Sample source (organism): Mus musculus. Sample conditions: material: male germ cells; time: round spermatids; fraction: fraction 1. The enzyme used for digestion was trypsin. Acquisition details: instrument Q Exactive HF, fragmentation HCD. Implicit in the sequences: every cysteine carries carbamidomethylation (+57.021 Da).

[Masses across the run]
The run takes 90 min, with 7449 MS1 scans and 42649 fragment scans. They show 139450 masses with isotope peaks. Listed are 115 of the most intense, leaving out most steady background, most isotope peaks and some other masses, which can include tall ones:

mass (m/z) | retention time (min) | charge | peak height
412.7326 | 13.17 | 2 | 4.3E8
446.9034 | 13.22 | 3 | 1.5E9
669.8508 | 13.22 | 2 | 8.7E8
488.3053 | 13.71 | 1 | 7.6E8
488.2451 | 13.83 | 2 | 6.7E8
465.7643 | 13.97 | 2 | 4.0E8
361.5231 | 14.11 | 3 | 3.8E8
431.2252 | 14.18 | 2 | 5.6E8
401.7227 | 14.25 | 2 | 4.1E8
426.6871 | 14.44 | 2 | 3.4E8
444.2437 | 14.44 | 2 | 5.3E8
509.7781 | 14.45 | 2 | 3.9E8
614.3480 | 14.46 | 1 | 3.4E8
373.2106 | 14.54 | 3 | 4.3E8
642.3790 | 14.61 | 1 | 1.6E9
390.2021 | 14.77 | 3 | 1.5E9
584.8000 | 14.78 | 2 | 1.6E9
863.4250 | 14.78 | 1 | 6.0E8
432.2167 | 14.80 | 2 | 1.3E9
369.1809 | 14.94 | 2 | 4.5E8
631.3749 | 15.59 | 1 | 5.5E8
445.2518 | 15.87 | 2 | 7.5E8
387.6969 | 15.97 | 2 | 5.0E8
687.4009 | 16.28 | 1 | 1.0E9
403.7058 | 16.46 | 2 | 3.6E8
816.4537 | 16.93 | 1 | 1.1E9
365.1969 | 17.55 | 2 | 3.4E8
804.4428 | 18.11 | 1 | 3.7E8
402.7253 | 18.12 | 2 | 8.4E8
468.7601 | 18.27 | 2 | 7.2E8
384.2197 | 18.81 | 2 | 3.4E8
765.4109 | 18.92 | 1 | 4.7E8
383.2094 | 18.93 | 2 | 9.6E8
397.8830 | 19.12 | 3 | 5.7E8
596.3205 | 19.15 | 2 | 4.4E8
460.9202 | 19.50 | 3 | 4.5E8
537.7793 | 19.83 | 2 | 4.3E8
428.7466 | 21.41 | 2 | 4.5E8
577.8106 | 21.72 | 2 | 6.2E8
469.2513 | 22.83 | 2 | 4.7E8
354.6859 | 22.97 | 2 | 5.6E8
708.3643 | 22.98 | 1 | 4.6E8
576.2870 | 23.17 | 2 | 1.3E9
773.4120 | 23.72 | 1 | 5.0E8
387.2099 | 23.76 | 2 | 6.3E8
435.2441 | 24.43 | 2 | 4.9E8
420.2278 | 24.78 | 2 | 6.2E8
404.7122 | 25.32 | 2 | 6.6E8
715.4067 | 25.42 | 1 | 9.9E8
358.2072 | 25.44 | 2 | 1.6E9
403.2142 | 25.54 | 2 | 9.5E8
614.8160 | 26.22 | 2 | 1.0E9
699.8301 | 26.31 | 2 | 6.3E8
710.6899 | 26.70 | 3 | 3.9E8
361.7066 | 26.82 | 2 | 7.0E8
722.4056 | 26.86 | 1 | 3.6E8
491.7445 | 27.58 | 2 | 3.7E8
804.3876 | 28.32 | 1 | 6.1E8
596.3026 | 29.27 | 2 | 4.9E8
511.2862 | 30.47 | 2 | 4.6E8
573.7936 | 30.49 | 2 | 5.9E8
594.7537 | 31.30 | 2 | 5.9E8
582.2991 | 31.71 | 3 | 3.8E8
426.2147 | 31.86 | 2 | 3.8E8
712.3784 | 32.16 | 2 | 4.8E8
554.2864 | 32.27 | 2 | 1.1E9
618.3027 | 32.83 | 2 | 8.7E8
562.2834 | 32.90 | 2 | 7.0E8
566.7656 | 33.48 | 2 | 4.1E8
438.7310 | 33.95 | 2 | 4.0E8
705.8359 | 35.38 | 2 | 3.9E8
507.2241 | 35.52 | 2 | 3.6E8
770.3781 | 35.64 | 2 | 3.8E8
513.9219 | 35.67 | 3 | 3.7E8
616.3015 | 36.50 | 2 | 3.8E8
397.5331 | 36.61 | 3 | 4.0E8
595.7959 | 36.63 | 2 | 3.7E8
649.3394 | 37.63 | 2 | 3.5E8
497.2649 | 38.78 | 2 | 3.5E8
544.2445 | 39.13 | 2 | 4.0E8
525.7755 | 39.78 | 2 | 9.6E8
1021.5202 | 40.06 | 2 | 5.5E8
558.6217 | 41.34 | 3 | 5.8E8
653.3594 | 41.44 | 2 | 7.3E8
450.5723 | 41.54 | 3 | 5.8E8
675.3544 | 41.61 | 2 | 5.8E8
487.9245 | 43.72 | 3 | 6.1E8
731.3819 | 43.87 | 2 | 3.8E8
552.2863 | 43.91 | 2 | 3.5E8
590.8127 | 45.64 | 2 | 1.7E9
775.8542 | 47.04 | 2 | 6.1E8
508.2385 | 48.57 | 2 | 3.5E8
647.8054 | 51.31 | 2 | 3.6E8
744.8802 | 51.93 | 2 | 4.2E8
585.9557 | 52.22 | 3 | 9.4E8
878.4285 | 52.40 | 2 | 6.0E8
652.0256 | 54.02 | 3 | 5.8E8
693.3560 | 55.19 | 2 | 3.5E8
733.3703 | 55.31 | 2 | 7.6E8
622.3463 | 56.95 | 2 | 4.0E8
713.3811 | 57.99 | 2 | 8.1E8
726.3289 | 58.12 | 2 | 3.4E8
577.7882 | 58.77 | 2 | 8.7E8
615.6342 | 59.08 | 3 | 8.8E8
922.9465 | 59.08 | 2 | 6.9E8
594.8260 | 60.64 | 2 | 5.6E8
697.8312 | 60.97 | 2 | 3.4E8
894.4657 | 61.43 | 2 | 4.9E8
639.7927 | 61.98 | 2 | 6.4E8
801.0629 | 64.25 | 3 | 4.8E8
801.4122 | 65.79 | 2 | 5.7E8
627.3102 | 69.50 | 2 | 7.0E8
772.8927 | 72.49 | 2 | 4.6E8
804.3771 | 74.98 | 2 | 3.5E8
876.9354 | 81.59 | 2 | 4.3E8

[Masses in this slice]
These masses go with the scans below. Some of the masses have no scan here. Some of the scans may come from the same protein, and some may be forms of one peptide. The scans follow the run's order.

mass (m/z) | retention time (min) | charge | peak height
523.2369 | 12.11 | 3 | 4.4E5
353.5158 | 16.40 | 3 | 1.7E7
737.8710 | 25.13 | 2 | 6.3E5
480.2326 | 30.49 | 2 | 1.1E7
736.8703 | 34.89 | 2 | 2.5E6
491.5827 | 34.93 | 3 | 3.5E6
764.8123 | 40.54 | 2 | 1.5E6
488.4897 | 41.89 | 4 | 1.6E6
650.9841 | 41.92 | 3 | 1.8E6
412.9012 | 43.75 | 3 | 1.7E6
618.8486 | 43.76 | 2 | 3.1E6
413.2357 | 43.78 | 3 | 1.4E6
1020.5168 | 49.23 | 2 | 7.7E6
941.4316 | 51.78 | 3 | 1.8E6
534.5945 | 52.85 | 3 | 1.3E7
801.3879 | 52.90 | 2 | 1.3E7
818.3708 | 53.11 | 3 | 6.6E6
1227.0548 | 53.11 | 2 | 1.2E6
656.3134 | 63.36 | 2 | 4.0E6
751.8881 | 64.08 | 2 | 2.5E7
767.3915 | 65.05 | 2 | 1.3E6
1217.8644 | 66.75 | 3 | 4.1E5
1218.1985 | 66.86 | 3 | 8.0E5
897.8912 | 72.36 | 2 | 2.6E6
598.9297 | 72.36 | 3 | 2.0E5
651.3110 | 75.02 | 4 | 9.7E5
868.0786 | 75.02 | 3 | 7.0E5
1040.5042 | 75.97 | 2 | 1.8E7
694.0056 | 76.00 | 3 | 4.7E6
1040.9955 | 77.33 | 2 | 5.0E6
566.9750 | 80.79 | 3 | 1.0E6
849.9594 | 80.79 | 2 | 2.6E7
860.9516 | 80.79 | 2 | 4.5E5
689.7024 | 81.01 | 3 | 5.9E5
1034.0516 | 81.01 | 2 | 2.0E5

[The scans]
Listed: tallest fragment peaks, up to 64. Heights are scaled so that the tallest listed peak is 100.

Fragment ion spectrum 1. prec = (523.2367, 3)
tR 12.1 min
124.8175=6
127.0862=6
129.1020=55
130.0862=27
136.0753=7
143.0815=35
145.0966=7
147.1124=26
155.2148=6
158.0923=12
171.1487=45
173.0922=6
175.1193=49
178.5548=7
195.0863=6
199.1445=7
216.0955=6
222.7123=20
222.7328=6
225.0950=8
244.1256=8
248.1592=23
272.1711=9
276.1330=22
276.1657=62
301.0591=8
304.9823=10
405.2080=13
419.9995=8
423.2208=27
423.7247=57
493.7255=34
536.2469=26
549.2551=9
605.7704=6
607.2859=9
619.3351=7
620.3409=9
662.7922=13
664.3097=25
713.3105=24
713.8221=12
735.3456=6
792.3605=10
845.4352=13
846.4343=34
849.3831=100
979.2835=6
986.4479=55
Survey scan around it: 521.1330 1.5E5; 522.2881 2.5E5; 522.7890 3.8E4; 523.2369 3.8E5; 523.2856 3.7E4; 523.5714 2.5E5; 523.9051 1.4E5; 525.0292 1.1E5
What each peak is:
175.1193  y1
276.1657  y2
405.2080  y3
536.2469  y4
607.2859  y5
664.3097  y6
735.3456  y7
792.3605  y8
849.3831  y9
986.4479  y10
493.7255  y10²⁺
605.7704  y12²⁺
662.7922  y13²⁺
713.3105  y14²⁺
143.0815  b2
244.1256  b3
158.0923  y1-NH3
145.0966  int. AT-CO
173.0922  int. AT
195.0863  int. HG
216.0955  int. TN
Plausible peptides: {"AATNSHHGGAGAMETR": "99%"}

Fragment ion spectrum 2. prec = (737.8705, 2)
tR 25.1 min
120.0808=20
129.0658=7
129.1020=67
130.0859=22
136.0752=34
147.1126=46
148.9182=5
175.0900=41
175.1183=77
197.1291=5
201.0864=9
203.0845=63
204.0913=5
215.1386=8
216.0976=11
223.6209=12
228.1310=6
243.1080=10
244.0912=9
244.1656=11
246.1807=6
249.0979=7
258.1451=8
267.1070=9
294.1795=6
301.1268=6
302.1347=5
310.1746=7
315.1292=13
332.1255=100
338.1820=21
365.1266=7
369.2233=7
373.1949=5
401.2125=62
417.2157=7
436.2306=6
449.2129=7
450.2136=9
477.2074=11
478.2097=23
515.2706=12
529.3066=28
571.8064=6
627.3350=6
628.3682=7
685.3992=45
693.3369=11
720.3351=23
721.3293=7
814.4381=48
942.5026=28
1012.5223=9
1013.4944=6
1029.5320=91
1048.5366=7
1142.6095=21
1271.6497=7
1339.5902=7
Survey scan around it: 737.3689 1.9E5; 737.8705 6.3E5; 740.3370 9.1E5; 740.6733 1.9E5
What each peak is:
175.1183  y1
401.2125  y3
529.3066  y4
628.3682  y5
685.3992  y6
814.4381  y7
942.5026  y8
1029.5320  y9
515.2706  y9²⁺
1142.6095  y10
571.8064  y10²⁺
1271.6497  y11
203.0845  b2
332.1255  b3
627.3350  y11-H2O²⁺
175.0900  a2
201.0864  int. AE
216.0976  int. SQ
315.1292  int. QEG
Plausible peptides: {"MAEISQEGVKPER with an M+1 precursor": "99%"}

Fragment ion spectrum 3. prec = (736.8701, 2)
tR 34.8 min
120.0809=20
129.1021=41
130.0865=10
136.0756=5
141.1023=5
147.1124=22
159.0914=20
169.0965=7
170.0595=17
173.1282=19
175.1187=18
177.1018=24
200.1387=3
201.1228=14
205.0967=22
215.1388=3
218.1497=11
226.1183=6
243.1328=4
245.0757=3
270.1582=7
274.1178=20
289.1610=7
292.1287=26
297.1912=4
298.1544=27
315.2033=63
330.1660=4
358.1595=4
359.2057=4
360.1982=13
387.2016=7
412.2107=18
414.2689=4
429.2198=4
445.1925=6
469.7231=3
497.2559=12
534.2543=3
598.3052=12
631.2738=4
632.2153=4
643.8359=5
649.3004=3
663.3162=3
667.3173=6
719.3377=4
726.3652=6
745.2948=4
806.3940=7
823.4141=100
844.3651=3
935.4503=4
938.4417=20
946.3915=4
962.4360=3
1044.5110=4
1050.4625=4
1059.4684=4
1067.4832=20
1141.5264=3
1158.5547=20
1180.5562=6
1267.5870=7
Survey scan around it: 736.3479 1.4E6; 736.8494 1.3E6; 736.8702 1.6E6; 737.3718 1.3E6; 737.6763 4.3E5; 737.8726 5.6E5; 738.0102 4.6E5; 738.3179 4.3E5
What each peak is:
147.1124  y1
218.1497  y2
315.2033  y3
414.2689  y4
1044.5110  y10
643.8359  y12²⁺
429.2198  b3
631.2738  b5
946.3915  b8
1059.4684  b9
1158.5547  b10
129.1021  y1-H2O
130.0865  y1-NH3
200.1387  y2-H2O
201.1228  y2-NH3
297.1912  y3-H2O
298.1544  b2-NH3
1141.5264  b10-NH3
159.0914  W immonium
Plausible peptides: {"WKNSDEADLVPAK": "99%"}

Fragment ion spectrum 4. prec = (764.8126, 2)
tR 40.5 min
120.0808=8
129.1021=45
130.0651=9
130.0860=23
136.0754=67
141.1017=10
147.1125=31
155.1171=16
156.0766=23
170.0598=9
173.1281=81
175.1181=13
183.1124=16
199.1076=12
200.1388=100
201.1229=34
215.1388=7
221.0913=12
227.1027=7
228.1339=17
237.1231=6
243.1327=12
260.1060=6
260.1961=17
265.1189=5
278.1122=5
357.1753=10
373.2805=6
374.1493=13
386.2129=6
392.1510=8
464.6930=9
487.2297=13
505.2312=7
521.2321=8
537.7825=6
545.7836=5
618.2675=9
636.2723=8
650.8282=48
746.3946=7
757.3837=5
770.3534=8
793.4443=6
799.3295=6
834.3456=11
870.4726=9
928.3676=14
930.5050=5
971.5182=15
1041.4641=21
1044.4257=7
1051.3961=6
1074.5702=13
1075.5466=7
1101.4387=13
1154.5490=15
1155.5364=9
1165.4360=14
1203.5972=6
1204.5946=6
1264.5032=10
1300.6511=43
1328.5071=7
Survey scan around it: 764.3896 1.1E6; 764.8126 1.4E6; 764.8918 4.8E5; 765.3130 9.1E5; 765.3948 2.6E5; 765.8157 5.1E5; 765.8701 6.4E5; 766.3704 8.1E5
What each peak is:
156.0766  y1
374.1493  y3
487.2297  y4
618.2675  y5
834.3456  y7
1051.3961  y9
1165.4360  y11
1328.5071  y12
201.1229  b2
1044.4257  y10-CH4SO
1101.4387  y11-CH4SO
1264.5032  y12-CH4SO
183.1124  b2-H2O
173.1281  a2
278.1122  int. YGG
136.0754  Y immonium
Plausible peptides: {"TVYGGGCSEMLM[Oxidation]AH": "99%"}

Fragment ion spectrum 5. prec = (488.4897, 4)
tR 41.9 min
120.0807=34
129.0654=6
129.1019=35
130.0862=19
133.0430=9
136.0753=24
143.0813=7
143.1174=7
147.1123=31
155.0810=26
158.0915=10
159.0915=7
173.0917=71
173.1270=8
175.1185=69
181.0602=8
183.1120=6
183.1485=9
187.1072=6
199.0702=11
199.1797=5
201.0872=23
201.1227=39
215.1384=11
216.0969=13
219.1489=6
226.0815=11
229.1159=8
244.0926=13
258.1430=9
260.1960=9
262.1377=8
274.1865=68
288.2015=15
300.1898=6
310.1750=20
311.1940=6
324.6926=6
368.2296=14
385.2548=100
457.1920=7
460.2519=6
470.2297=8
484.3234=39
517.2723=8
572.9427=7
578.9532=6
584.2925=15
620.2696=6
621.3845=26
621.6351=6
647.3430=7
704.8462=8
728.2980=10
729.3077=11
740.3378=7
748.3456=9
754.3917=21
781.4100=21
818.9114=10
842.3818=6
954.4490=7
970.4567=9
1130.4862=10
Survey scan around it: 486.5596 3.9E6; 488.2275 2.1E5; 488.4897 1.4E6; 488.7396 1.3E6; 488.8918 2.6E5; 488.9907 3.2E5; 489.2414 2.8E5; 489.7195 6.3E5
What each peak is:
175.1185  y1
288.2015  y2
385.2548  y3
484.3234  y4
621.3845  y5
311.1940  y5²⁺
781.4100  y6
647.3430  y10²⁺
754.3917  y12²⁺
818.9114  y13²⁺
584.2925  y14³⁺
201.0872  b2
158.0915  y1-NH3
368.2296  y3-NH3
173.0917  a2
201.1227  int. EV-CO
216.0969  int. EN-CO
226.0815  int. EN-H2O
229.1159  int. EV
244.0926  int. EN
133.0430  C(cam) immonium
Plausible peptides: {"AENEVDRDLQCHVPIR": "99%"}

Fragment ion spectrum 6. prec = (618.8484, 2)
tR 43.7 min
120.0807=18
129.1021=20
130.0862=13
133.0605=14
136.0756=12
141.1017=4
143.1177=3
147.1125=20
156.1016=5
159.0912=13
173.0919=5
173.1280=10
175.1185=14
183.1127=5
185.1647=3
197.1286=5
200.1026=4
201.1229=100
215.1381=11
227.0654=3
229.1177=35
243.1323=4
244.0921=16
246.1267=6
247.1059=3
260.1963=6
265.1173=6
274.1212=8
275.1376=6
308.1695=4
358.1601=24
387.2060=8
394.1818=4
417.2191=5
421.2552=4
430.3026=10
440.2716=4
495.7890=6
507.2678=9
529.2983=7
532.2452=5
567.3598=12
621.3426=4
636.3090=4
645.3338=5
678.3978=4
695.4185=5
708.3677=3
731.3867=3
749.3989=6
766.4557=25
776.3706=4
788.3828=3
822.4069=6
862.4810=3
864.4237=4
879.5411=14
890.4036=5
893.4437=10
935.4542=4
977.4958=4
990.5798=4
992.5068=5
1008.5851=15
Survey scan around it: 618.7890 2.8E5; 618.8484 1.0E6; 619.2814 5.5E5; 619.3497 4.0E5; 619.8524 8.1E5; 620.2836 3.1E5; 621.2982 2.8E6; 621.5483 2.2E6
What each peak is:
147.1125  y1
260.1963  y2
430.3026  y4
567.3598  y5
695.4185  y6
766.4557  y7
879.5411  y8
440.2716  y8²⁺
1008.5851  y9
229.1177  b2
358.1601  b3
864.4237  b8
977.4958  b9
129.1021  y1-H2O
130.0862  y1-NH3
678.3978  y6-NH3
990.5798  y9-H2O
495.7890  y9-H2O²⁺
201.1229  a2
200.1026  int. AQ
215.1381  int. IE-CO
243.1323  int. IE
308.1695  int. HGI
394.1818  int. AQHG
421.2552  int. HGII
Plausible peptides: {"DIEIAQHGIIK": "99%"}

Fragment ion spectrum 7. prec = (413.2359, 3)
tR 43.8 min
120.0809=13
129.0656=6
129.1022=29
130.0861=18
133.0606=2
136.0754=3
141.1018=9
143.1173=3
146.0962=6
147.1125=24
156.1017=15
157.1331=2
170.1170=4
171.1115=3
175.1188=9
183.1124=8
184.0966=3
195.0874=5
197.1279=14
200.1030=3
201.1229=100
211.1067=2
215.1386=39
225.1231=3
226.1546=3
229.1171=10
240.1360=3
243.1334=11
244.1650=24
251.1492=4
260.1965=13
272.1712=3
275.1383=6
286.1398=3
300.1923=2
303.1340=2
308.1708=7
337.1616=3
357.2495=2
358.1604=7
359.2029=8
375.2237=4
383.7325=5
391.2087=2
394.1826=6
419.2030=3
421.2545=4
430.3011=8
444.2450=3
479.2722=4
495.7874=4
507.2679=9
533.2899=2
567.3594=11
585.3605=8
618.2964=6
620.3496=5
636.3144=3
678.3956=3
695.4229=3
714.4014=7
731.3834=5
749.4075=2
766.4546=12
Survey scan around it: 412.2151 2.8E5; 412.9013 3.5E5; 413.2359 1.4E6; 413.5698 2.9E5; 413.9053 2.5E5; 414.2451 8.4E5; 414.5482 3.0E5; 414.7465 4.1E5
What each peak is:
147.1125  y1
260.1965  y2
430.3011  y4
567.3594  y5
695.4229  y6
766.4546  y7
383.7325  y7²⁺
229.1171  b2
358.1604  b3
129.1022  y1-H2O
130.0861  y1-NH3
678.3956  y6-NH3
495.7874  y9-H2O²⁺
211.1067  b2-H2O
201.1229  a2
143.1173  int. GI-CO
171.1115  int. GI
195.0874  int. HG
200.1030  int. AQ
215.1386  int. IE-CO
225.1231  int. IE-H2O
243.1334  int. IE
308.1708  int. HGI
337.1616  int. AQH
394.1826  int. AQHG
421.2545  int. HGII
Plausible peptides: {"DIEIAQHGIIK with an M+1 precursor": "99%"}

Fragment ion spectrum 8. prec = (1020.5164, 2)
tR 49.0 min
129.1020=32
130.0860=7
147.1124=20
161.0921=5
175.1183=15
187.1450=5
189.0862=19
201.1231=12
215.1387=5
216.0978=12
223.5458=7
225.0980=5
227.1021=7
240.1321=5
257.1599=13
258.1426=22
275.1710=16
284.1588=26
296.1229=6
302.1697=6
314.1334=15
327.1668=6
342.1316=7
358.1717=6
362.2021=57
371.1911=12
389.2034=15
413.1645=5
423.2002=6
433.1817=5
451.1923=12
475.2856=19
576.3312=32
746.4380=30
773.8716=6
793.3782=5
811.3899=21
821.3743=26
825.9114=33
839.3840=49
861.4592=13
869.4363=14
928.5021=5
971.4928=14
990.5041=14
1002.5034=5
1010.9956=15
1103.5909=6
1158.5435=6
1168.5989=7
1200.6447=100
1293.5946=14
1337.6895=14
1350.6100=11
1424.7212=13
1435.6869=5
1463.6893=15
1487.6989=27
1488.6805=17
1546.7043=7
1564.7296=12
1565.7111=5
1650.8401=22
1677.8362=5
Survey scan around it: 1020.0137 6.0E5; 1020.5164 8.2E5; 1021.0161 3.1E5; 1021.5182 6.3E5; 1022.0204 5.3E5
What each peak is: no ion series assigned
Plausible peptides: no confident match

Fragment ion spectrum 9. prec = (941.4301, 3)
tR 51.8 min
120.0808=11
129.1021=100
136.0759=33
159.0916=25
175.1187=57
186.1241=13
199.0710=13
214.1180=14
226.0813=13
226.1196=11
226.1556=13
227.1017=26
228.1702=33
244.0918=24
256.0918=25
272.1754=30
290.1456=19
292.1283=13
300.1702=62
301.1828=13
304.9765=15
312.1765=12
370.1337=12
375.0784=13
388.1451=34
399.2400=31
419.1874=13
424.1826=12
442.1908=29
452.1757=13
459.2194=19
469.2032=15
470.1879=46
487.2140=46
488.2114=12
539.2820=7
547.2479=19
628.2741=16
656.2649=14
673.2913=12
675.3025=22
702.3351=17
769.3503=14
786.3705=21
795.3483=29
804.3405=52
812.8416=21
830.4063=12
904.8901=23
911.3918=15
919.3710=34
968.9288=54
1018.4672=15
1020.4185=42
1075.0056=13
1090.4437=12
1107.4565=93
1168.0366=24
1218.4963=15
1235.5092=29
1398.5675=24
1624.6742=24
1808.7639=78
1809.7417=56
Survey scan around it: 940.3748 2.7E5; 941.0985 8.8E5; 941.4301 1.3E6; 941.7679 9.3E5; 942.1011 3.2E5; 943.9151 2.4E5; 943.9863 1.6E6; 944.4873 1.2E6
What each peak is:
175.1187  y1
290.1456  y2
419.1874  y3
547.2479  y4
675.3025  y5
804.3405  y6
919.3710  y7
1020.4185  y8
1107.4565  y9
1235.5092  y10
1398.5675  y11
1624.6742  y13
812.8416  y13²⁺
1808.7639  y15
904.8901  y15²⁺
968.9288  y16²⁺
1018.4672  y17²⁺
1075.0056  y18²⁺
1168.0366  y19²⁺
388.1451  b4
487.2140  b5
673.2913  b6
786.3705  b7
1090.4437  y9-NH3
1218.4963  y10-NH3
256.0918  b3-H2O
370.1337  b4-H2O
469.2032  b5-H2O
470.1879  b5-NH3
656.2649  b6-NH3
769.3503  b7-NH3
459.2194  a5
186.1241  int. NV-CO
214.1180  int. NV
226.0813  int. EN-H2O
226.1556  int. KP
227.1017  int. PE
228.1702  int. VK
244.0918  int. EN
272.1754  int. WL-CO
292.1283  int. YQ
300.1702  int. WL
399.2400  int. VWL
136.0759  Y immonium
159.0916  W immonium
Plausible peptides: {"GSENVWLVKPSPEYQSTDEQQEDR with an M+1 precursor": "99%"}

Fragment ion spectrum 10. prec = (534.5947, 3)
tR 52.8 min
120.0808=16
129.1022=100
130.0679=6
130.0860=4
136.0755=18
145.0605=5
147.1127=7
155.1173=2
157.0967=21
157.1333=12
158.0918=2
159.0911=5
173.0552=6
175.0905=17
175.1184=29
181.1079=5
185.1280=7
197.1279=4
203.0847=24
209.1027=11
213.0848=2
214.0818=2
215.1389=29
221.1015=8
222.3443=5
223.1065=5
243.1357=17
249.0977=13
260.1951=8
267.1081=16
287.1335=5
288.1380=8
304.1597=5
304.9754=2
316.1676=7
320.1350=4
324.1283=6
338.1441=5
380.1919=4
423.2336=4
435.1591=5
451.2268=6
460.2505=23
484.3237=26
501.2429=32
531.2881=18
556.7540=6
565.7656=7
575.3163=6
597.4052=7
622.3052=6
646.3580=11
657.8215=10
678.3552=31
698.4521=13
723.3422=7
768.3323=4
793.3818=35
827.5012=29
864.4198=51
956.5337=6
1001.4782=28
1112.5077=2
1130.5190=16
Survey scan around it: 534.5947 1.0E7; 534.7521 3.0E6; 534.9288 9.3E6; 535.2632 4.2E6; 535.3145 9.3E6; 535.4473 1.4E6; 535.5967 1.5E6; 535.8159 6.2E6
What each peak is:
175.1184  y1
304.1597  y2
460.2505  y4
531.2881  y5
678.3552  y6
793.3818  y7
864.4198  y8
1001.4782  y9
501.2429  y9²⁺
1130.5190  y10
565.7656  y10²⁺
622.3052  y11²⁺
657.8215  y12²⁺
723.3422  y13²⁺
157.0967  b2
288.1380  b3
158.0918  y1-NH3
287.1335  y2-NH3
1112.5077  y10-H2O
556.7540  y10-H2O²⁺
129.1022  a2
157.1333  int. AI-CO
175.0905  int. MA-CO
181.1079  int. HA-CO
185.1280  int. AI
203.0847  int. MA
209.1027  int. HA
215.1389  int. IE-CO
243.1357  int. IE
249.0977  int. EH-H2O
267.1081  int. EH
316.1676  int. MAI
320.1350  int. EHA-H2O
324.1283  int. HAD
338.1441  int. EHA
380.1919  int. IEH
451.2268  int. AIEH
120.0808  F immonium
Plausible peptides: {"GVMAIEHADFAGVER": "99%"}

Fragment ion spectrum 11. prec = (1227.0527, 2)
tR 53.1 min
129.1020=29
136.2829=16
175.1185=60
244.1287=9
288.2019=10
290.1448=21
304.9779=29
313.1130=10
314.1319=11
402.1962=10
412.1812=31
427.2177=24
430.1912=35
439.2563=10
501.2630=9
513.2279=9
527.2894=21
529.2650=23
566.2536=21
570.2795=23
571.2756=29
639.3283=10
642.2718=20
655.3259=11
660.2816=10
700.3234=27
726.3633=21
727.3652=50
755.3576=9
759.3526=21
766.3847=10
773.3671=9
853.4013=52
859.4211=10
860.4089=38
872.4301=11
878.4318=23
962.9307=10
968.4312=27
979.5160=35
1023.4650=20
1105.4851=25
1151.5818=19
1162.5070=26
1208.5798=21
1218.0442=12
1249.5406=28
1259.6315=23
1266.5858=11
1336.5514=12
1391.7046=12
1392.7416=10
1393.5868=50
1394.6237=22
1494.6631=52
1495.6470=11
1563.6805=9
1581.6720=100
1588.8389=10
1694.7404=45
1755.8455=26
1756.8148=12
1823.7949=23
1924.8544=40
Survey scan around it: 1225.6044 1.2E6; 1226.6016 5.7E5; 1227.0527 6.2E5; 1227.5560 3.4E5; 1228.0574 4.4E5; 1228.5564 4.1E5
What each peak is:
175.1185  y1
290.1448  y2
566.2536  y4
766.3847  y6
853.4013  y7
968.4312  y8
1105.4851  y9
1162.5070  y10
1249.5406  y11
1336.5514  y12
1393.5868  y13
1494.6631  y14
1581.6720  y15
1694.7404  y16
1823.7949  y17
1924.8544  y18
962.9307  y18²⁺
430.1912  b5
529.2650  b6
759.3526  b8
872.4301  b9
660.2816  y12-NH3²⁺
1563.6805  y15-H2O
412.1812  b5-H2O
129.1020  a2
402.1962  a5
501.2630  a6
1218.0442  parent-H2O²⁺
Plausible peptides: {"VGGSEVTELSTGSSGHDSSLFEDR": "99%"}

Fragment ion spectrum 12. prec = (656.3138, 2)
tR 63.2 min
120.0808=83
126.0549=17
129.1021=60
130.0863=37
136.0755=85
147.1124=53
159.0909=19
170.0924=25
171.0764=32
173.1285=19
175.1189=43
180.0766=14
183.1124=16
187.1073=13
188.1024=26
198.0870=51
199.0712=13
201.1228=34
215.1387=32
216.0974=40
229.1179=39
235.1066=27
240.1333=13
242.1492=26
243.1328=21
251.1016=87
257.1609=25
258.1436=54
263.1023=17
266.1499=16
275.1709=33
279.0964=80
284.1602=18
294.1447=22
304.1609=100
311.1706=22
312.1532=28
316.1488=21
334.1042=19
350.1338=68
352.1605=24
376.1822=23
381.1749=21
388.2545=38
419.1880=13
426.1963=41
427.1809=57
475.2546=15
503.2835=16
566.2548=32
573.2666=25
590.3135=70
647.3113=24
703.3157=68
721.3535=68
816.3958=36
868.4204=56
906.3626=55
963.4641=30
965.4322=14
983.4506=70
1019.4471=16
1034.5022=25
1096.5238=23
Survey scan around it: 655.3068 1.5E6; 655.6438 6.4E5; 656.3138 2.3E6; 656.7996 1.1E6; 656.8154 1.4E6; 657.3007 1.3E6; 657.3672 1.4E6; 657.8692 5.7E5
What each peak is:
147.1124  y1
275.1709  y2
388.2545  y3
503.2835  y4
590.3135  y5
721.3535  y6
868.4204  y7
983.4506  y8
1096.5238  y9
216.0974  b2
129.1021  y1-H2O
130.0863  y1-NH3
257.1609  y2-H2O
258.1436  y2-NH3
965.4322  y8-H2O
198.0870  b2-H2O
199.0712  b2-NH3
311.1706  b3-H2O
312.1532  b3-NH3
426.1963  b4-H2O
427.1809  b4-NH3
573.2666  b5-H2O
906.3626  b8-H2O
1019.4471  b9-H2O
188.1024  a2
647.3113  parent-H2O²⁺
173.1285  int. SI-CO
183.1124  int. SI-H2O
201.1228  int. SI
229.1179  int. ID
235.1066  int. DF-CO
242.1492  int. LQ
263.1023  int. DF
316.1488  int. SID
334.1042  int. MSD
120.0808  F immonium
Plausible peptides: {"QSIDFMSDLQK": "99%"}
Likely also present: DYAFIHFDER (2+), giving y1 175.1189, b2 279.0964, y2 304.1609, b3 350.1338, y3 419.1880, y4 566.2548, y5 703.3157, y6 816.3958, y7 963.4641, y8 1034.5022

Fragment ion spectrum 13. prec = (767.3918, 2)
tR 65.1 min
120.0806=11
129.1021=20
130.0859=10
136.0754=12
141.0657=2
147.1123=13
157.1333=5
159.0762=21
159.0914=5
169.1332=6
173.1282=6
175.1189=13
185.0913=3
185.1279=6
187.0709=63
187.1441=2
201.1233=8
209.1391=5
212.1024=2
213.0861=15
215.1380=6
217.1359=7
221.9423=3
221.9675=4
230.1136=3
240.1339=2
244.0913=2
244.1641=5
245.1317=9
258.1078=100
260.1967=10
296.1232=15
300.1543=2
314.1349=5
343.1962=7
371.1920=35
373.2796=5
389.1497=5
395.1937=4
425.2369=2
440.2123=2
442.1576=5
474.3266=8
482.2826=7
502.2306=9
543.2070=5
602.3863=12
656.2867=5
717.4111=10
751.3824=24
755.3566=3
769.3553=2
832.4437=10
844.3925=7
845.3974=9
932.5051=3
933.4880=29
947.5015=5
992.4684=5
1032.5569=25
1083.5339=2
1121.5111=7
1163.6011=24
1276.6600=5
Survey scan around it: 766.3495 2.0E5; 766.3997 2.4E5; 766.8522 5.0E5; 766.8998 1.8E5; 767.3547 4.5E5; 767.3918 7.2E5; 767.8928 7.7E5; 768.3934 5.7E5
What each peak is:
147.1123  y1
260.1967  y2
373.2796  y3
474.3266  y4
602.3863  y6
717.4111  y7
832.4437  y8
933.4880  y9
1032.5569  y10
1163.6011  y11
187.0709  b2
258.1078  b3
371.1920  b4
502.2306  b5
129.1021  y1-H2O
130.0859  y1-NH3
159.0762  a2
230.1136  a3
343.1962  a4
157.1333  int. AL-CO
173.1282  int. VT-CO
185.1279  int. AL
187.1441  int. TI-CO
201.1233  int. VT
215.1380  int. TI
217.1359  int. LM-CO
244.0913  int. DGA
245.1317  int. LM
Plausible peptides: {"DAALMVTN[Deamidated]DGATILK": "99%"}

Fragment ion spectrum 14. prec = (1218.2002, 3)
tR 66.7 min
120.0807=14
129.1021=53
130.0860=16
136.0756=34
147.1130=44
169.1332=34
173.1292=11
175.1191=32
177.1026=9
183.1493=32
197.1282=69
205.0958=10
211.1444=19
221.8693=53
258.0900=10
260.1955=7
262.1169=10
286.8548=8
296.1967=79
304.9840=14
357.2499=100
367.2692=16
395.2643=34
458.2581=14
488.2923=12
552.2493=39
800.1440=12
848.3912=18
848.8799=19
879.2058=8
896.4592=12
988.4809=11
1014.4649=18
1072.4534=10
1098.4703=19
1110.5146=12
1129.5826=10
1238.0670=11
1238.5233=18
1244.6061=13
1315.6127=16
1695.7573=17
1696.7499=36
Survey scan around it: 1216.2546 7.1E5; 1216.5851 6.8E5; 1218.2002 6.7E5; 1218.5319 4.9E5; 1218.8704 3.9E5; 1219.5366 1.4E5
What each peak is:
147.1130  y1
260.1955  y2
357.2499  y3
488.2923  y4
1244.6061  y10
1315.6127  y11
197.1282  b2
296.1967  b3
395.2643  b4
896.4592  b8
129.1021  y1-H2O
130.0860  y1-NH3
169.1332  a2
367.2692  a4
183.1493  int. PI-CO
211.1444  int. PI
136.0756  Y immonium
Plausible peptides: {"VPVVKEEDEPEEEDEEEMGHAETYAEYMPIK with an M+1 precursor": "90%"}

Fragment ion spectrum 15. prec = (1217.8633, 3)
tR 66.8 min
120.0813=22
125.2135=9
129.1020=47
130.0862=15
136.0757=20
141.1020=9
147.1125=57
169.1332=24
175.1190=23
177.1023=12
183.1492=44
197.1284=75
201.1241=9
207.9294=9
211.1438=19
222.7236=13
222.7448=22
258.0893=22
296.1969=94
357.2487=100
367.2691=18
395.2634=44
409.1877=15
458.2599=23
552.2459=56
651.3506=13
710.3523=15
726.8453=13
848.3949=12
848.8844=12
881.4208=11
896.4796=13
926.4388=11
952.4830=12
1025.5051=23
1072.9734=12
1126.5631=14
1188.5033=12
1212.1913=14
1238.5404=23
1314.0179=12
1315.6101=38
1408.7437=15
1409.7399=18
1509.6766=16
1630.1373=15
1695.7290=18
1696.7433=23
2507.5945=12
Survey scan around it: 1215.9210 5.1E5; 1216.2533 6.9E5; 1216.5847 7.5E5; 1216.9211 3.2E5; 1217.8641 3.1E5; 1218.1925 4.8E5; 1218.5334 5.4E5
What each peak is:
147.1125  y1
357.2487  y3
651.3506  y5
1315.6101  y11
726.8453  y12²⁺
1314.0179  y22²⁺
197.1284  b2
296.1969  b3
395.2634  b4
896.4796  b8
1025.5051  b9
1509.6766  b13
129.1020  y1-H2O
130.0862  y1-NH3
169.1332  a2
367.2691  a4
1212.1913  parent-NH3³⁺
183.1492  int. PI-CO
211.1438  int. PI
136.0757  Y immonium
Plausible peptides: {"VPVVKEEDEPEEEDEEEMGHAETYAEYMPIK": "90%"}

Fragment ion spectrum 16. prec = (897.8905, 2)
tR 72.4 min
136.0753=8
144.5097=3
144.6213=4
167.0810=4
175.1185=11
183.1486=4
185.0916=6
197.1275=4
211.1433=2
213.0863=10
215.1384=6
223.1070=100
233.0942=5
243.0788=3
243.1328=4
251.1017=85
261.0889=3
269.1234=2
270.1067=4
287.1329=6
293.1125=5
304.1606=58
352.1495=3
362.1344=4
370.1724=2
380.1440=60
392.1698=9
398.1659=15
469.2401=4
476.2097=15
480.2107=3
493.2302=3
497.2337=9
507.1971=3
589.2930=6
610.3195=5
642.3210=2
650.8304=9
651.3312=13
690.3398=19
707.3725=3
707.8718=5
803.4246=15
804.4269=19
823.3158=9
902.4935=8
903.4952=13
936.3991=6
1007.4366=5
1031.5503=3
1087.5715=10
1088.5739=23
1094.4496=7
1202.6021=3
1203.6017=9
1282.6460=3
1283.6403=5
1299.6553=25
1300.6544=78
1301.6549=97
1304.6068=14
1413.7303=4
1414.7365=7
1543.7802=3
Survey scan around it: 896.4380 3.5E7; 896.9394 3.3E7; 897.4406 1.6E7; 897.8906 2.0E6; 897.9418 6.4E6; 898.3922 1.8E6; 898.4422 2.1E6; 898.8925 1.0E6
What each peak is:
175.1185  y1
392.1698  y3
507.1971  y4
823.3158  y7
936.3991  y8
1007.4366  y9
1304.6068  y12
261.0889  b2
243.0788  b2-H2O
233.0942  a2
362.1344  a3
Plausible peptides: {"EMETPLSALGMQN[Deamidated]GCR": "85%"}

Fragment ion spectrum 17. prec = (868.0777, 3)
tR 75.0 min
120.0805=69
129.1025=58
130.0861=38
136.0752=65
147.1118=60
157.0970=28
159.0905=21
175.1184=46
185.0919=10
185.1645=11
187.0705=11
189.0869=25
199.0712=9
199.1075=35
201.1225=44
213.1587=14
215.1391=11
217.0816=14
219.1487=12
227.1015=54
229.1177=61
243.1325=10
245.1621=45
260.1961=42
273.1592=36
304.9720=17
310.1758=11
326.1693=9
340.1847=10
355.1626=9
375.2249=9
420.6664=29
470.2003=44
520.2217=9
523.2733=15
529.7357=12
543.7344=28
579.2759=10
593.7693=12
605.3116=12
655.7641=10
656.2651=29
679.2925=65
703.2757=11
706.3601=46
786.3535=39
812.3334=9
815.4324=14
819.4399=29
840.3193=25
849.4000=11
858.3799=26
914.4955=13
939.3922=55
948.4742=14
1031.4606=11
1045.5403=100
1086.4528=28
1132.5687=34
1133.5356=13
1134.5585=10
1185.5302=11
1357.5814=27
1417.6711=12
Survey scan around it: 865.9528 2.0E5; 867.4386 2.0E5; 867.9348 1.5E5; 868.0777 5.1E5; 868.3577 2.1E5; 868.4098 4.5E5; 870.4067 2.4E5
What each peak is:
147.1118  y1
260.1961  y2
375.2249  y3
605.3116  y5
706.3601  y6
819.4399  y7
1045.5403  y9
523.2733  y9²⁺
1132.5687  y10
217.0816  b2
840.3193  b7
420.6664  b7²⁺
939.3922  b8
470.2003  b8²⁺
1086.4528  b9
543.7344  b9²⁺
1185.5302  b10
1357.5814  b12
679.2925  b12²⁺
129.1025  y1-H2O
130.0861  y1-NH3
199.0712  b2-H2O
189.0869  a2
812.3334  a7
157.0970  int. VG
185.0919  int. SP
199.1075  int. PE-CO
201.1225  int. LS
215.1391  int. IT
227.1015  int. PE
229.1177  int. DL
243.1325  int. EI
340.1847  int. PEI
120.0805  F immonium
Plausible peptides: {"DTSN[Deamidated]HFHVFVGDLSPEITTEDIK": "90%"}

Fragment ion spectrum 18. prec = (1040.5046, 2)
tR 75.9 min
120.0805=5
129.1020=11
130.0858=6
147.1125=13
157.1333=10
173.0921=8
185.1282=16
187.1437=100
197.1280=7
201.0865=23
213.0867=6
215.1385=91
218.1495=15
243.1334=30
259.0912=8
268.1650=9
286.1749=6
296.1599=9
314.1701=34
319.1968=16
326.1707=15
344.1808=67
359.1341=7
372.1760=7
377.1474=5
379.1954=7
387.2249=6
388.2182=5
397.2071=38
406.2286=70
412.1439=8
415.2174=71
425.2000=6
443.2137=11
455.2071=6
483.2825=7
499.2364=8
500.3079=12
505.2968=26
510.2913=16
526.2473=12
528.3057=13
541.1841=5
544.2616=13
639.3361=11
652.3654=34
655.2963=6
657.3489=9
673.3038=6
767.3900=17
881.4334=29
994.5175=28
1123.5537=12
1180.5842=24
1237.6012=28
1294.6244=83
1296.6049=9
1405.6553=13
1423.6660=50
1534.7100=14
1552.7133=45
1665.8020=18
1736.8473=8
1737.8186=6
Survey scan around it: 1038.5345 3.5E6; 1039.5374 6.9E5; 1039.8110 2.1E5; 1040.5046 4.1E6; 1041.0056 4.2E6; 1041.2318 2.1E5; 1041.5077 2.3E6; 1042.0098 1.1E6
What each peak is:
147.1125  y1
218.1495  y2
319.1968  y3
406.2286  y4
505.2968  y5
652.3654  y6
767.3900  y7
881.4334  y8
994.5175  y9
1123.5537  y10
1180.5842  y11
1237.6012  y12
1294.6244  y13
1423.6660  y14
1552.7133  y15
1665.8020  y16
215.1385  b2
344.1808  b3
415.2174  b4
528.3057  b5
657.3489  b6
129.1020  y1-H2O
130.0858  y1-NH3
388.2182  y4-H2O
1405.6553  y14-H2O
1534.7100  y15-H2O
197.1280  b2-H2O
326.1707  b3-H2O
397.2071  b4-H2O
510.2913  b5-H2O
639.3361  b6-H2O
187.1437  a2
387.2249  a4
500.3079  a5
157.1333  int. AL-CO
173.0921  int. TA
185.1282  int. AL
201.0865  int. EA
243.1334  int. LE
259.0912  int. EE
296.1599  int. LEA-H2O
314.1701  int. LEA
372.1760  int. LEE
377.1474  int. NDF
443.2137  int. EALE
120.0805  F immonium
Plausible peptides: {"TLEALEEGGGELNDFVSTAK": "99%"}

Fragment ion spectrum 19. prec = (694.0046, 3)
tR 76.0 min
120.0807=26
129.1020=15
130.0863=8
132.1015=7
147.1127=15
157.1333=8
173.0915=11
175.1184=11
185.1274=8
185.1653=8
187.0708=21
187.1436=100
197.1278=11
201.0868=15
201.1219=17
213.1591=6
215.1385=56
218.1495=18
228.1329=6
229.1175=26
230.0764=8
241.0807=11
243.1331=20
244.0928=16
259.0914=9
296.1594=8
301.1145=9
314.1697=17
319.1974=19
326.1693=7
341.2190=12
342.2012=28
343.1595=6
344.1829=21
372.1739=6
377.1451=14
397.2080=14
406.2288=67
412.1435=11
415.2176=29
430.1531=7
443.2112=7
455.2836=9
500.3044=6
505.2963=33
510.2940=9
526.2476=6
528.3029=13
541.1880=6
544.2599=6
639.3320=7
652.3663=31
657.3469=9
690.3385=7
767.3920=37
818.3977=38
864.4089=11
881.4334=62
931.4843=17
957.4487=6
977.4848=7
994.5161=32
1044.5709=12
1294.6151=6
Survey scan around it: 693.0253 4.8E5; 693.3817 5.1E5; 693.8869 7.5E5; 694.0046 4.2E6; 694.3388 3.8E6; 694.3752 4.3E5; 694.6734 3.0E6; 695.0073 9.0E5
Same neutral mass as scan 18, at another charge and at about the same time. Shared peaks include that scan's y3, y4, y5, y6, y7, y8, y9 and y13.
What each peak is:
147.1127  y1
218.1495  y2
319.1974  y3
406.2288  y4
505.2963  y5
652.3663  y6
767.3920  y7
881.4334  y8
994.5161  y9
1294.6151  y13
215.1385  b2
344.1829  b3
415.2176  b4
528.3029  b5
657.3469  b6
957.4487  b10
129.1020  y1-H2O
130.0863  y1-NH3
201.1219  y2-NH3
864.4089  y8-NH3
977.4848  y9-NH3
197.1278  b2-H2O
326.1693  b3-H2O
397.2080  b4-H2O
510.2940  b5-H2O
639.3320  b6-H2O
187.1436  a2
500.3044  a5
157.1333  int. AL-CO
173.0915  int. TA
185.1274  int. AL
187.0708  int. EG
201.0868  int. EA
228.1329  int. LN
230.0764  int. ND
241.0807  int. EE-H2O
243.1331  int. LE
244.0928  int. EGG
259.0914  int. EE
296.1594  int. LEA-H2O
301.1145  int. EGGG
314.1697  int. LEA
343.1595  int. LND
372.1739  int. LEE
377.1451  int. NDF
443.2112  int. EALE
120.0807  F immonium
Plausible peptides: {"TLEALEEGGGELNDFVSTAK": "99%"}
Likely also present: DLILLGATAVEDR (2+), giving y1 175.1184, b2 229.1175, b3 342.2012, b4 455.2836, y6 690.3385, y8 818.3977, y9 931.4843, y10 1044.5709

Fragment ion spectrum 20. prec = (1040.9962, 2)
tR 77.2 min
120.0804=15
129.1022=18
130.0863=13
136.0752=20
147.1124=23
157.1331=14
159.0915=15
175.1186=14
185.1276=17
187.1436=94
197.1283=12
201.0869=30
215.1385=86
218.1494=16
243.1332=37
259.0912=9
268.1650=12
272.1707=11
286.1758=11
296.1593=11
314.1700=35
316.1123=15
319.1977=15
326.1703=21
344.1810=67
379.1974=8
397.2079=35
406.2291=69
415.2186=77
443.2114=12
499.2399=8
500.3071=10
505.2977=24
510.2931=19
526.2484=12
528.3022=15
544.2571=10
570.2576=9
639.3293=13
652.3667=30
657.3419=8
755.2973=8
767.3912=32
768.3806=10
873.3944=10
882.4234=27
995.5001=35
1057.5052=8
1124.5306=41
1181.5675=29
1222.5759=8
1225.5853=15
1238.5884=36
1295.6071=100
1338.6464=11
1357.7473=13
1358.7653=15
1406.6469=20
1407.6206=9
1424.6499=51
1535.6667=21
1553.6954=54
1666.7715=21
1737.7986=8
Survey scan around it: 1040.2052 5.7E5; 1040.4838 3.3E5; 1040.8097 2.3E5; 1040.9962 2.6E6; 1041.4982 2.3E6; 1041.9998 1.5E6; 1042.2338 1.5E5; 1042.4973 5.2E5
Against scan 18, the neutral mass is about 0.98 Da heavier. Shared peaks include scan 18's b6, y1, y2, y3, y4, y5, y6 and y7. Moved by the same mass: scan 18's y8 to 882.4234, y9 to 995.5001, y11 to 1181.5675, y12 to 1238.5884, y13 to 1295.6071.
What each peak is:
147.1124  y1
218.1494  y2
319.1977  y3
406.2291  y4
505.2977  y5
652.3667  y6
767.3912  y7
882.4234  y8
995.5001  y9
1181.5675  y11
1238.5884  y12
1295.6071  y13
1424.6499  y14
1553.6954  y15
1666.7715  y16
215.1385  b2
344.1810  b3
415.2186  b4
528.3022  b5
657.3419  b6
129.1022  y1-H2O
130.0863  y1-NH3
1406.6469  y14-H2O
1407.6206  y14-NH3
197.1283  b2-H2O
326.1703  b3-H2O
397.2079  b4-H2O
510.2931  b5-H2O
639.3293  b6-H2O
768.3806  b7-H2O
187.1436  a2
500.3071  a5
157.1331  int. AL-CO
185.1276  int. AL
201.0869  int. EA
243.1332  int. LE
259.0912  int. EE
296.1593  int. LEA-H2O
314.1700  int. LEA
316.1123  int. EEG
443.2114  int. EALE
120.0804  F immonium
Plausible peptides: {"TLEALEEGGGELN[Deamidated]DFVSTAK": "99%"}

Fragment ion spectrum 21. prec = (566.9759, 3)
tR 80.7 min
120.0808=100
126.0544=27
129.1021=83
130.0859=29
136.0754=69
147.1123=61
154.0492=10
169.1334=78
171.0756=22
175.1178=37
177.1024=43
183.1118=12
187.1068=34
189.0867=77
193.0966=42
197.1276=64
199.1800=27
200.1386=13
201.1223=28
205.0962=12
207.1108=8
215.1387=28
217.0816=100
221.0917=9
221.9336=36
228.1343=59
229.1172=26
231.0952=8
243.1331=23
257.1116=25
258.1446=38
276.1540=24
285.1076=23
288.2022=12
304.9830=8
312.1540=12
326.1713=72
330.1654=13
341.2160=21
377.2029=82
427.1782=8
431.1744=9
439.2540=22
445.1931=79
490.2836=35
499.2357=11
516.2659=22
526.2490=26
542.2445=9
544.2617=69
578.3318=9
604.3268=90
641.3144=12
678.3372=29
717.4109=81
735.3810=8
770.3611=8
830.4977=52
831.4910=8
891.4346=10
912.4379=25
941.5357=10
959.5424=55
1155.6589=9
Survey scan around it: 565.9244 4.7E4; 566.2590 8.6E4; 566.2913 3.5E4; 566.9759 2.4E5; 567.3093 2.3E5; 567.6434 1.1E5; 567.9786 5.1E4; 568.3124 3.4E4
What each peak is:
147.1123  y1
276.1540  y2
377.2029  y3
490.2836  y4
604.3268  y5
717.4109  y6
830.4977  y7
959.5424  y8
1155.6589  y10
578.3318  y10²⁺
217.0816  b2
330.1654  b3
445.1931  b4
544.2617  b5
641.3144  b6
129.1021  y1-H2O
130.0859  y1-NH3
258.1446  y2-H2O
941.5357  y8-H2O
312.1540  b3-H2O
427.1782  b4-H2O
526.2490  b5-H2O
189.0867  a2
516.2659  a5
169.1334  int. VP-CO
197.1276  int. VP
200.1386  int. LN-CO
201.1223  int. LD-CO
215.1387  int. IT
228.1343  int. LN
229.1172  int. LD
231.0952  int. TE
243.1331  int. EL
326.1713  int. PVE
341.2160  int. ILN
439.2540  int. PVEI
Plausible peptides: {"SELDVPVEILNITEK": "99%"}

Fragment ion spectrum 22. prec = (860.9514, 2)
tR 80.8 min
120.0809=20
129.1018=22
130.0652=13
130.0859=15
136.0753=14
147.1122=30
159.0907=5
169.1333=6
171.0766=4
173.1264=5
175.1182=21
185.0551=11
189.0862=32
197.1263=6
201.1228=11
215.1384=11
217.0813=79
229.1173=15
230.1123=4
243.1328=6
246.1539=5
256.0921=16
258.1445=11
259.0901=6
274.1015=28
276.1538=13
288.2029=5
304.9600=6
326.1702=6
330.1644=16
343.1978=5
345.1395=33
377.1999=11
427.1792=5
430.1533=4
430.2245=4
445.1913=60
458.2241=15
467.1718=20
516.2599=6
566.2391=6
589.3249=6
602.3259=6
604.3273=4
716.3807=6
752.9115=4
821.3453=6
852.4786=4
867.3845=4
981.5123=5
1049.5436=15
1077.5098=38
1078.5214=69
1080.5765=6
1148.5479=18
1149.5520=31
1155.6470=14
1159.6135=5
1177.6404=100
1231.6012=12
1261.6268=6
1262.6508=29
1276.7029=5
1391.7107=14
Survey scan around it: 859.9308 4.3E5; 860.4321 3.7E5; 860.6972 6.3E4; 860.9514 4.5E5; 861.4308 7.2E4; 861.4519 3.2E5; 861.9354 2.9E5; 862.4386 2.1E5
Against scan 21, this peptide measures about 21.98 Da heavier. Recurring here: scan 21's b2, b3, b4, y1, y2, y3 and y5. Shifted by that mass, divided by the ion's charge: that scan's y8 to 981.5123, y10 to 1177.6404, y10²⁺ to 589.3249.
What each peak is:
147.1122  y1
276.1538  y2
377.1999  y3
604.3273  y5
981.5123  y8
1080.5765  y9
1177.6404  y10
589.3249  y10²⁺
1276.7029  y11
752.9115  y13²⁺
217.0813  b2
330.1644  b3
445.1913  b4
1231.6012  b11
129.1018  y1-H2O
130.0859  y1-NH3
258.1445  y2-H2O
1159.6135  y10-H2O
427.1792  b4-H2O
189.0862  a2
169.1333  int. VP-CO
197.1263  int. VP
201.1228  int. LD-CO
215.1384  int. IT
229.1173  int. LD
243.1328  int. EL
458.2241  int. NITE
Plausible peptides: {"SELDVPVEILNITEK with a sodium ion in place of a proton (+21.982 Da); the site is not settled": "90%"}

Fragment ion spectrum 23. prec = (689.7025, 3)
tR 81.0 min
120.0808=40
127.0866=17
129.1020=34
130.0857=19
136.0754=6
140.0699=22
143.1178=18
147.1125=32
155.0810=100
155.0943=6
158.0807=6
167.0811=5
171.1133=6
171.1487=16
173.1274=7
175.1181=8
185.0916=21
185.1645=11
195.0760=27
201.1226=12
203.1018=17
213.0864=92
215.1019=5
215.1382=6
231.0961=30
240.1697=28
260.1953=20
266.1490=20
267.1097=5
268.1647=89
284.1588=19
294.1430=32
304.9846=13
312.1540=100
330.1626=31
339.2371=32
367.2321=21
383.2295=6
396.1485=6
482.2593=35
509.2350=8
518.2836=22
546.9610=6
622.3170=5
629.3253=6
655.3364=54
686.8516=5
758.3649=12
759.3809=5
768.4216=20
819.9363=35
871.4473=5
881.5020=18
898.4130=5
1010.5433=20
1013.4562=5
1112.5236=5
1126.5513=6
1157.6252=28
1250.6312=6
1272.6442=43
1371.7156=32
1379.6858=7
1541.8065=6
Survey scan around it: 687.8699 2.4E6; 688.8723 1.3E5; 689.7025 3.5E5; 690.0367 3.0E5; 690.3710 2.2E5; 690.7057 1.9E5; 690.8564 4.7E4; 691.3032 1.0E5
What each peak is:
147.1125  y1
260.1953  y2
518.2836  y4
655.3364  y5
768.4216  y6
881.5020  y7
1010.5433  y8
1157.6252  y9
1272.6442  y10
1371.7156  y11
1541.8065  y13
819.9363  y14²⁺
231.0961  b2
330.1626  b3
129.1020  y1-H2O
130.0857  y1-NH3
213.0864  b2-H2O
312.1540  b3-H2O
203.1018  a2
127.0866  int. PG-CO
143.1178  int. GI-CO
155.0810  int. PG
171.1133  int. GI
173.1274  int. TV-CO
201.1226  int. TV
215.1019  int. VD
267.1097  int. HE
268.1647  int. PGI
367.2321  int. VPGI
396.1485  int. HEE
482.2593  int. PGIVD
509.2350  int. IHEE
629.3253  int. PGIVDF
120.0808  F immonium
Plausible peptides: {"ETVVPGIVDFELIHEELK": "99%"}

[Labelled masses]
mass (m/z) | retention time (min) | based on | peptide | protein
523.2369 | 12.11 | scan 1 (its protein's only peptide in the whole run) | AATNSHHGGAGAMETR | Bad (rests on one peptide)
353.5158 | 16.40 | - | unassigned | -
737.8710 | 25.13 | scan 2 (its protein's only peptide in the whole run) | MAEISQEGVKPER with an M+1 precursor | Morc2b (rests on one peptide)
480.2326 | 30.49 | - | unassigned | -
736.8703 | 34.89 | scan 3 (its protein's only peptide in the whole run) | WKNSDEADLVPAK | Cbx1 (rests on one peptide)
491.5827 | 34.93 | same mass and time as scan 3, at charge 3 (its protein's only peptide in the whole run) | WKNSDEADLVPAK | Cbx1 (rests on one peptide)
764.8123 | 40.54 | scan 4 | TVYGGGCSEMLM[Oxidation]AH | Cct2
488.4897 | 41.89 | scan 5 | AENEVDRDLQCHVPIR | Brd7
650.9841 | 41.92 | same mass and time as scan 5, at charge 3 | AENEVDRDLQCHVPIR | Brd7
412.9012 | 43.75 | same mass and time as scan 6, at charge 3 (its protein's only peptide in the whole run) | DIEIAQHGIIK | Morc2b (rests on one peptide)
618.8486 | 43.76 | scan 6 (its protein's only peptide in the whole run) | DIEIAQHGIIK | Morc2b (rests on one peptide)
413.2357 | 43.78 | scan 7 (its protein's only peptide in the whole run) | DIEIAQHGIIK with an M+1 precursor | Morc2b (rests on one peptide)
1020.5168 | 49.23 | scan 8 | unassigned | -
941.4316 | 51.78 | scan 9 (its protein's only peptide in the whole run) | GSENVWLVKPSPEYQSTDEQQEDR with an M+1 precursor | Morc2b (rests on one peptide)
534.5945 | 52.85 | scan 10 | GVMAIEHADFAGVER | Cct2
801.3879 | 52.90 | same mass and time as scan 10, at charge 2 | GVMAIEHADFAGVER | Cct2
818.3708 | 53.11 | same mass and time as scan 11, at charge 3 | VGGSEVTELSTGSSGHDSSLFEDR | Brd7
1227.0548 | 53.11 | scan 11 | VGGSEVTELSTGSSGHDSSLFEDR | Brd7
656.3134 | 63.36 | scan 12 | QSIDFMSDLQK | Brd7
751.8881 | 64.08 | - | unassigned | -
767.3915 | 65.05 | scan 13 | DAALMVTN[Deamidated]DGATILK | Cct2
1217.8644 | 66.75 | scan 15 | VPVVKEEDEPEEEDEEEMGHAETYAEYMPIK | Sbno1
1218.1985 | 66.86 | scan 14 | VPVVKEEDEPEEEDEEEMGHAETYAEYMPIK with an M+1 precursor | Sbno1
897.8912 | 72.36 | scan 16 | EMETPLSALGMQN[Deamidated]GCR | Bag1
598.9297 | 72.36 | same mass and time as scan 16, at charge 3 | EMETPLSALGMQN[Deamidated]GCR | Bag1
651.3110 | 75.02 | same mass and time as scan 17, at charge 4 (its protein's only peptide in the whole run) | DTSN[Deamidated]HFHVFVGDLSPEITTEDIK | Tial1 (rests on one peptide)
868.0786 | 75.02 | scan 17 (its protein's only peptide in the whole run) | DTSN[Deamidated]HFHVFVGDLSPEITTEDIK | Tial1 (rests on one peptide)
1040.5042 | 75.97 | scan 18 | TLEALEEGGGELNDFVSTAK | Sbno1
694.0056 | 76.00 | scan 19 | TLEALEEGGGELNDFVSTAK | Sbno1
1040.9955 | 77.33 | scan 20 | TLEALEEGGGELN[Deamidated]DFVSTAK | Sbno1
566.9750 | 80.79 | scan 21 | SELDVPVEILNITEK | Sbno1
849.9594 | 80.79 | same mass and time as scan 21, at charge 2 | SELDVPVEILNITEK | Sbno1
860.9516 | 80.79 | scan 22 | SELDVPVEILNITEK, carrying a sodium ion in place of a proton (+21.982 Da) at an undetermined site | Sbno1
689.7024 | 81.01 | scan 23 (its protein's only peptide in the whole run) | ETVVPGIVDFELIHEELK | Tbata (rests on one peptide)
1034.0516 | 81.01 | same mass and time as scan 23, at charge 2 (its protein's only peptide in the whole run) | ETVVPGIVDFELIHEELK | Tbata (rests on one peptide)

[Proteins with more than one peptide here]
- Scans 2, 6, 7 and 9: 3 peptides of ATPase MORC2B (Morc2b, Q8C5W4). These scans cover residues 225-237, 453-463 and 836-859 of its 1022 residues.
- Scans 4, 10 and 13: 3 peptides of T-complex protein 1 subunit beta (Cct2, P80314). These scans cover residues 58-72, 308-322 and 406-419 of its 535 residues.
- Scans 5, 11 and 12: 3 peptides of Bromodomain-containing protein 7 (Brd7, O88665). These scans cover residues 29-52, 97-112 and 242-252 of its 651 residues.
- Scans 14, 15, 18, 19, 20, 21 and 22: 3 peptides of Protein strawberry notch homolog 1 (Sbno1, Q689Z5). These scans cover residues 217-247, 637-656 and 908-922 of its 1390 residues.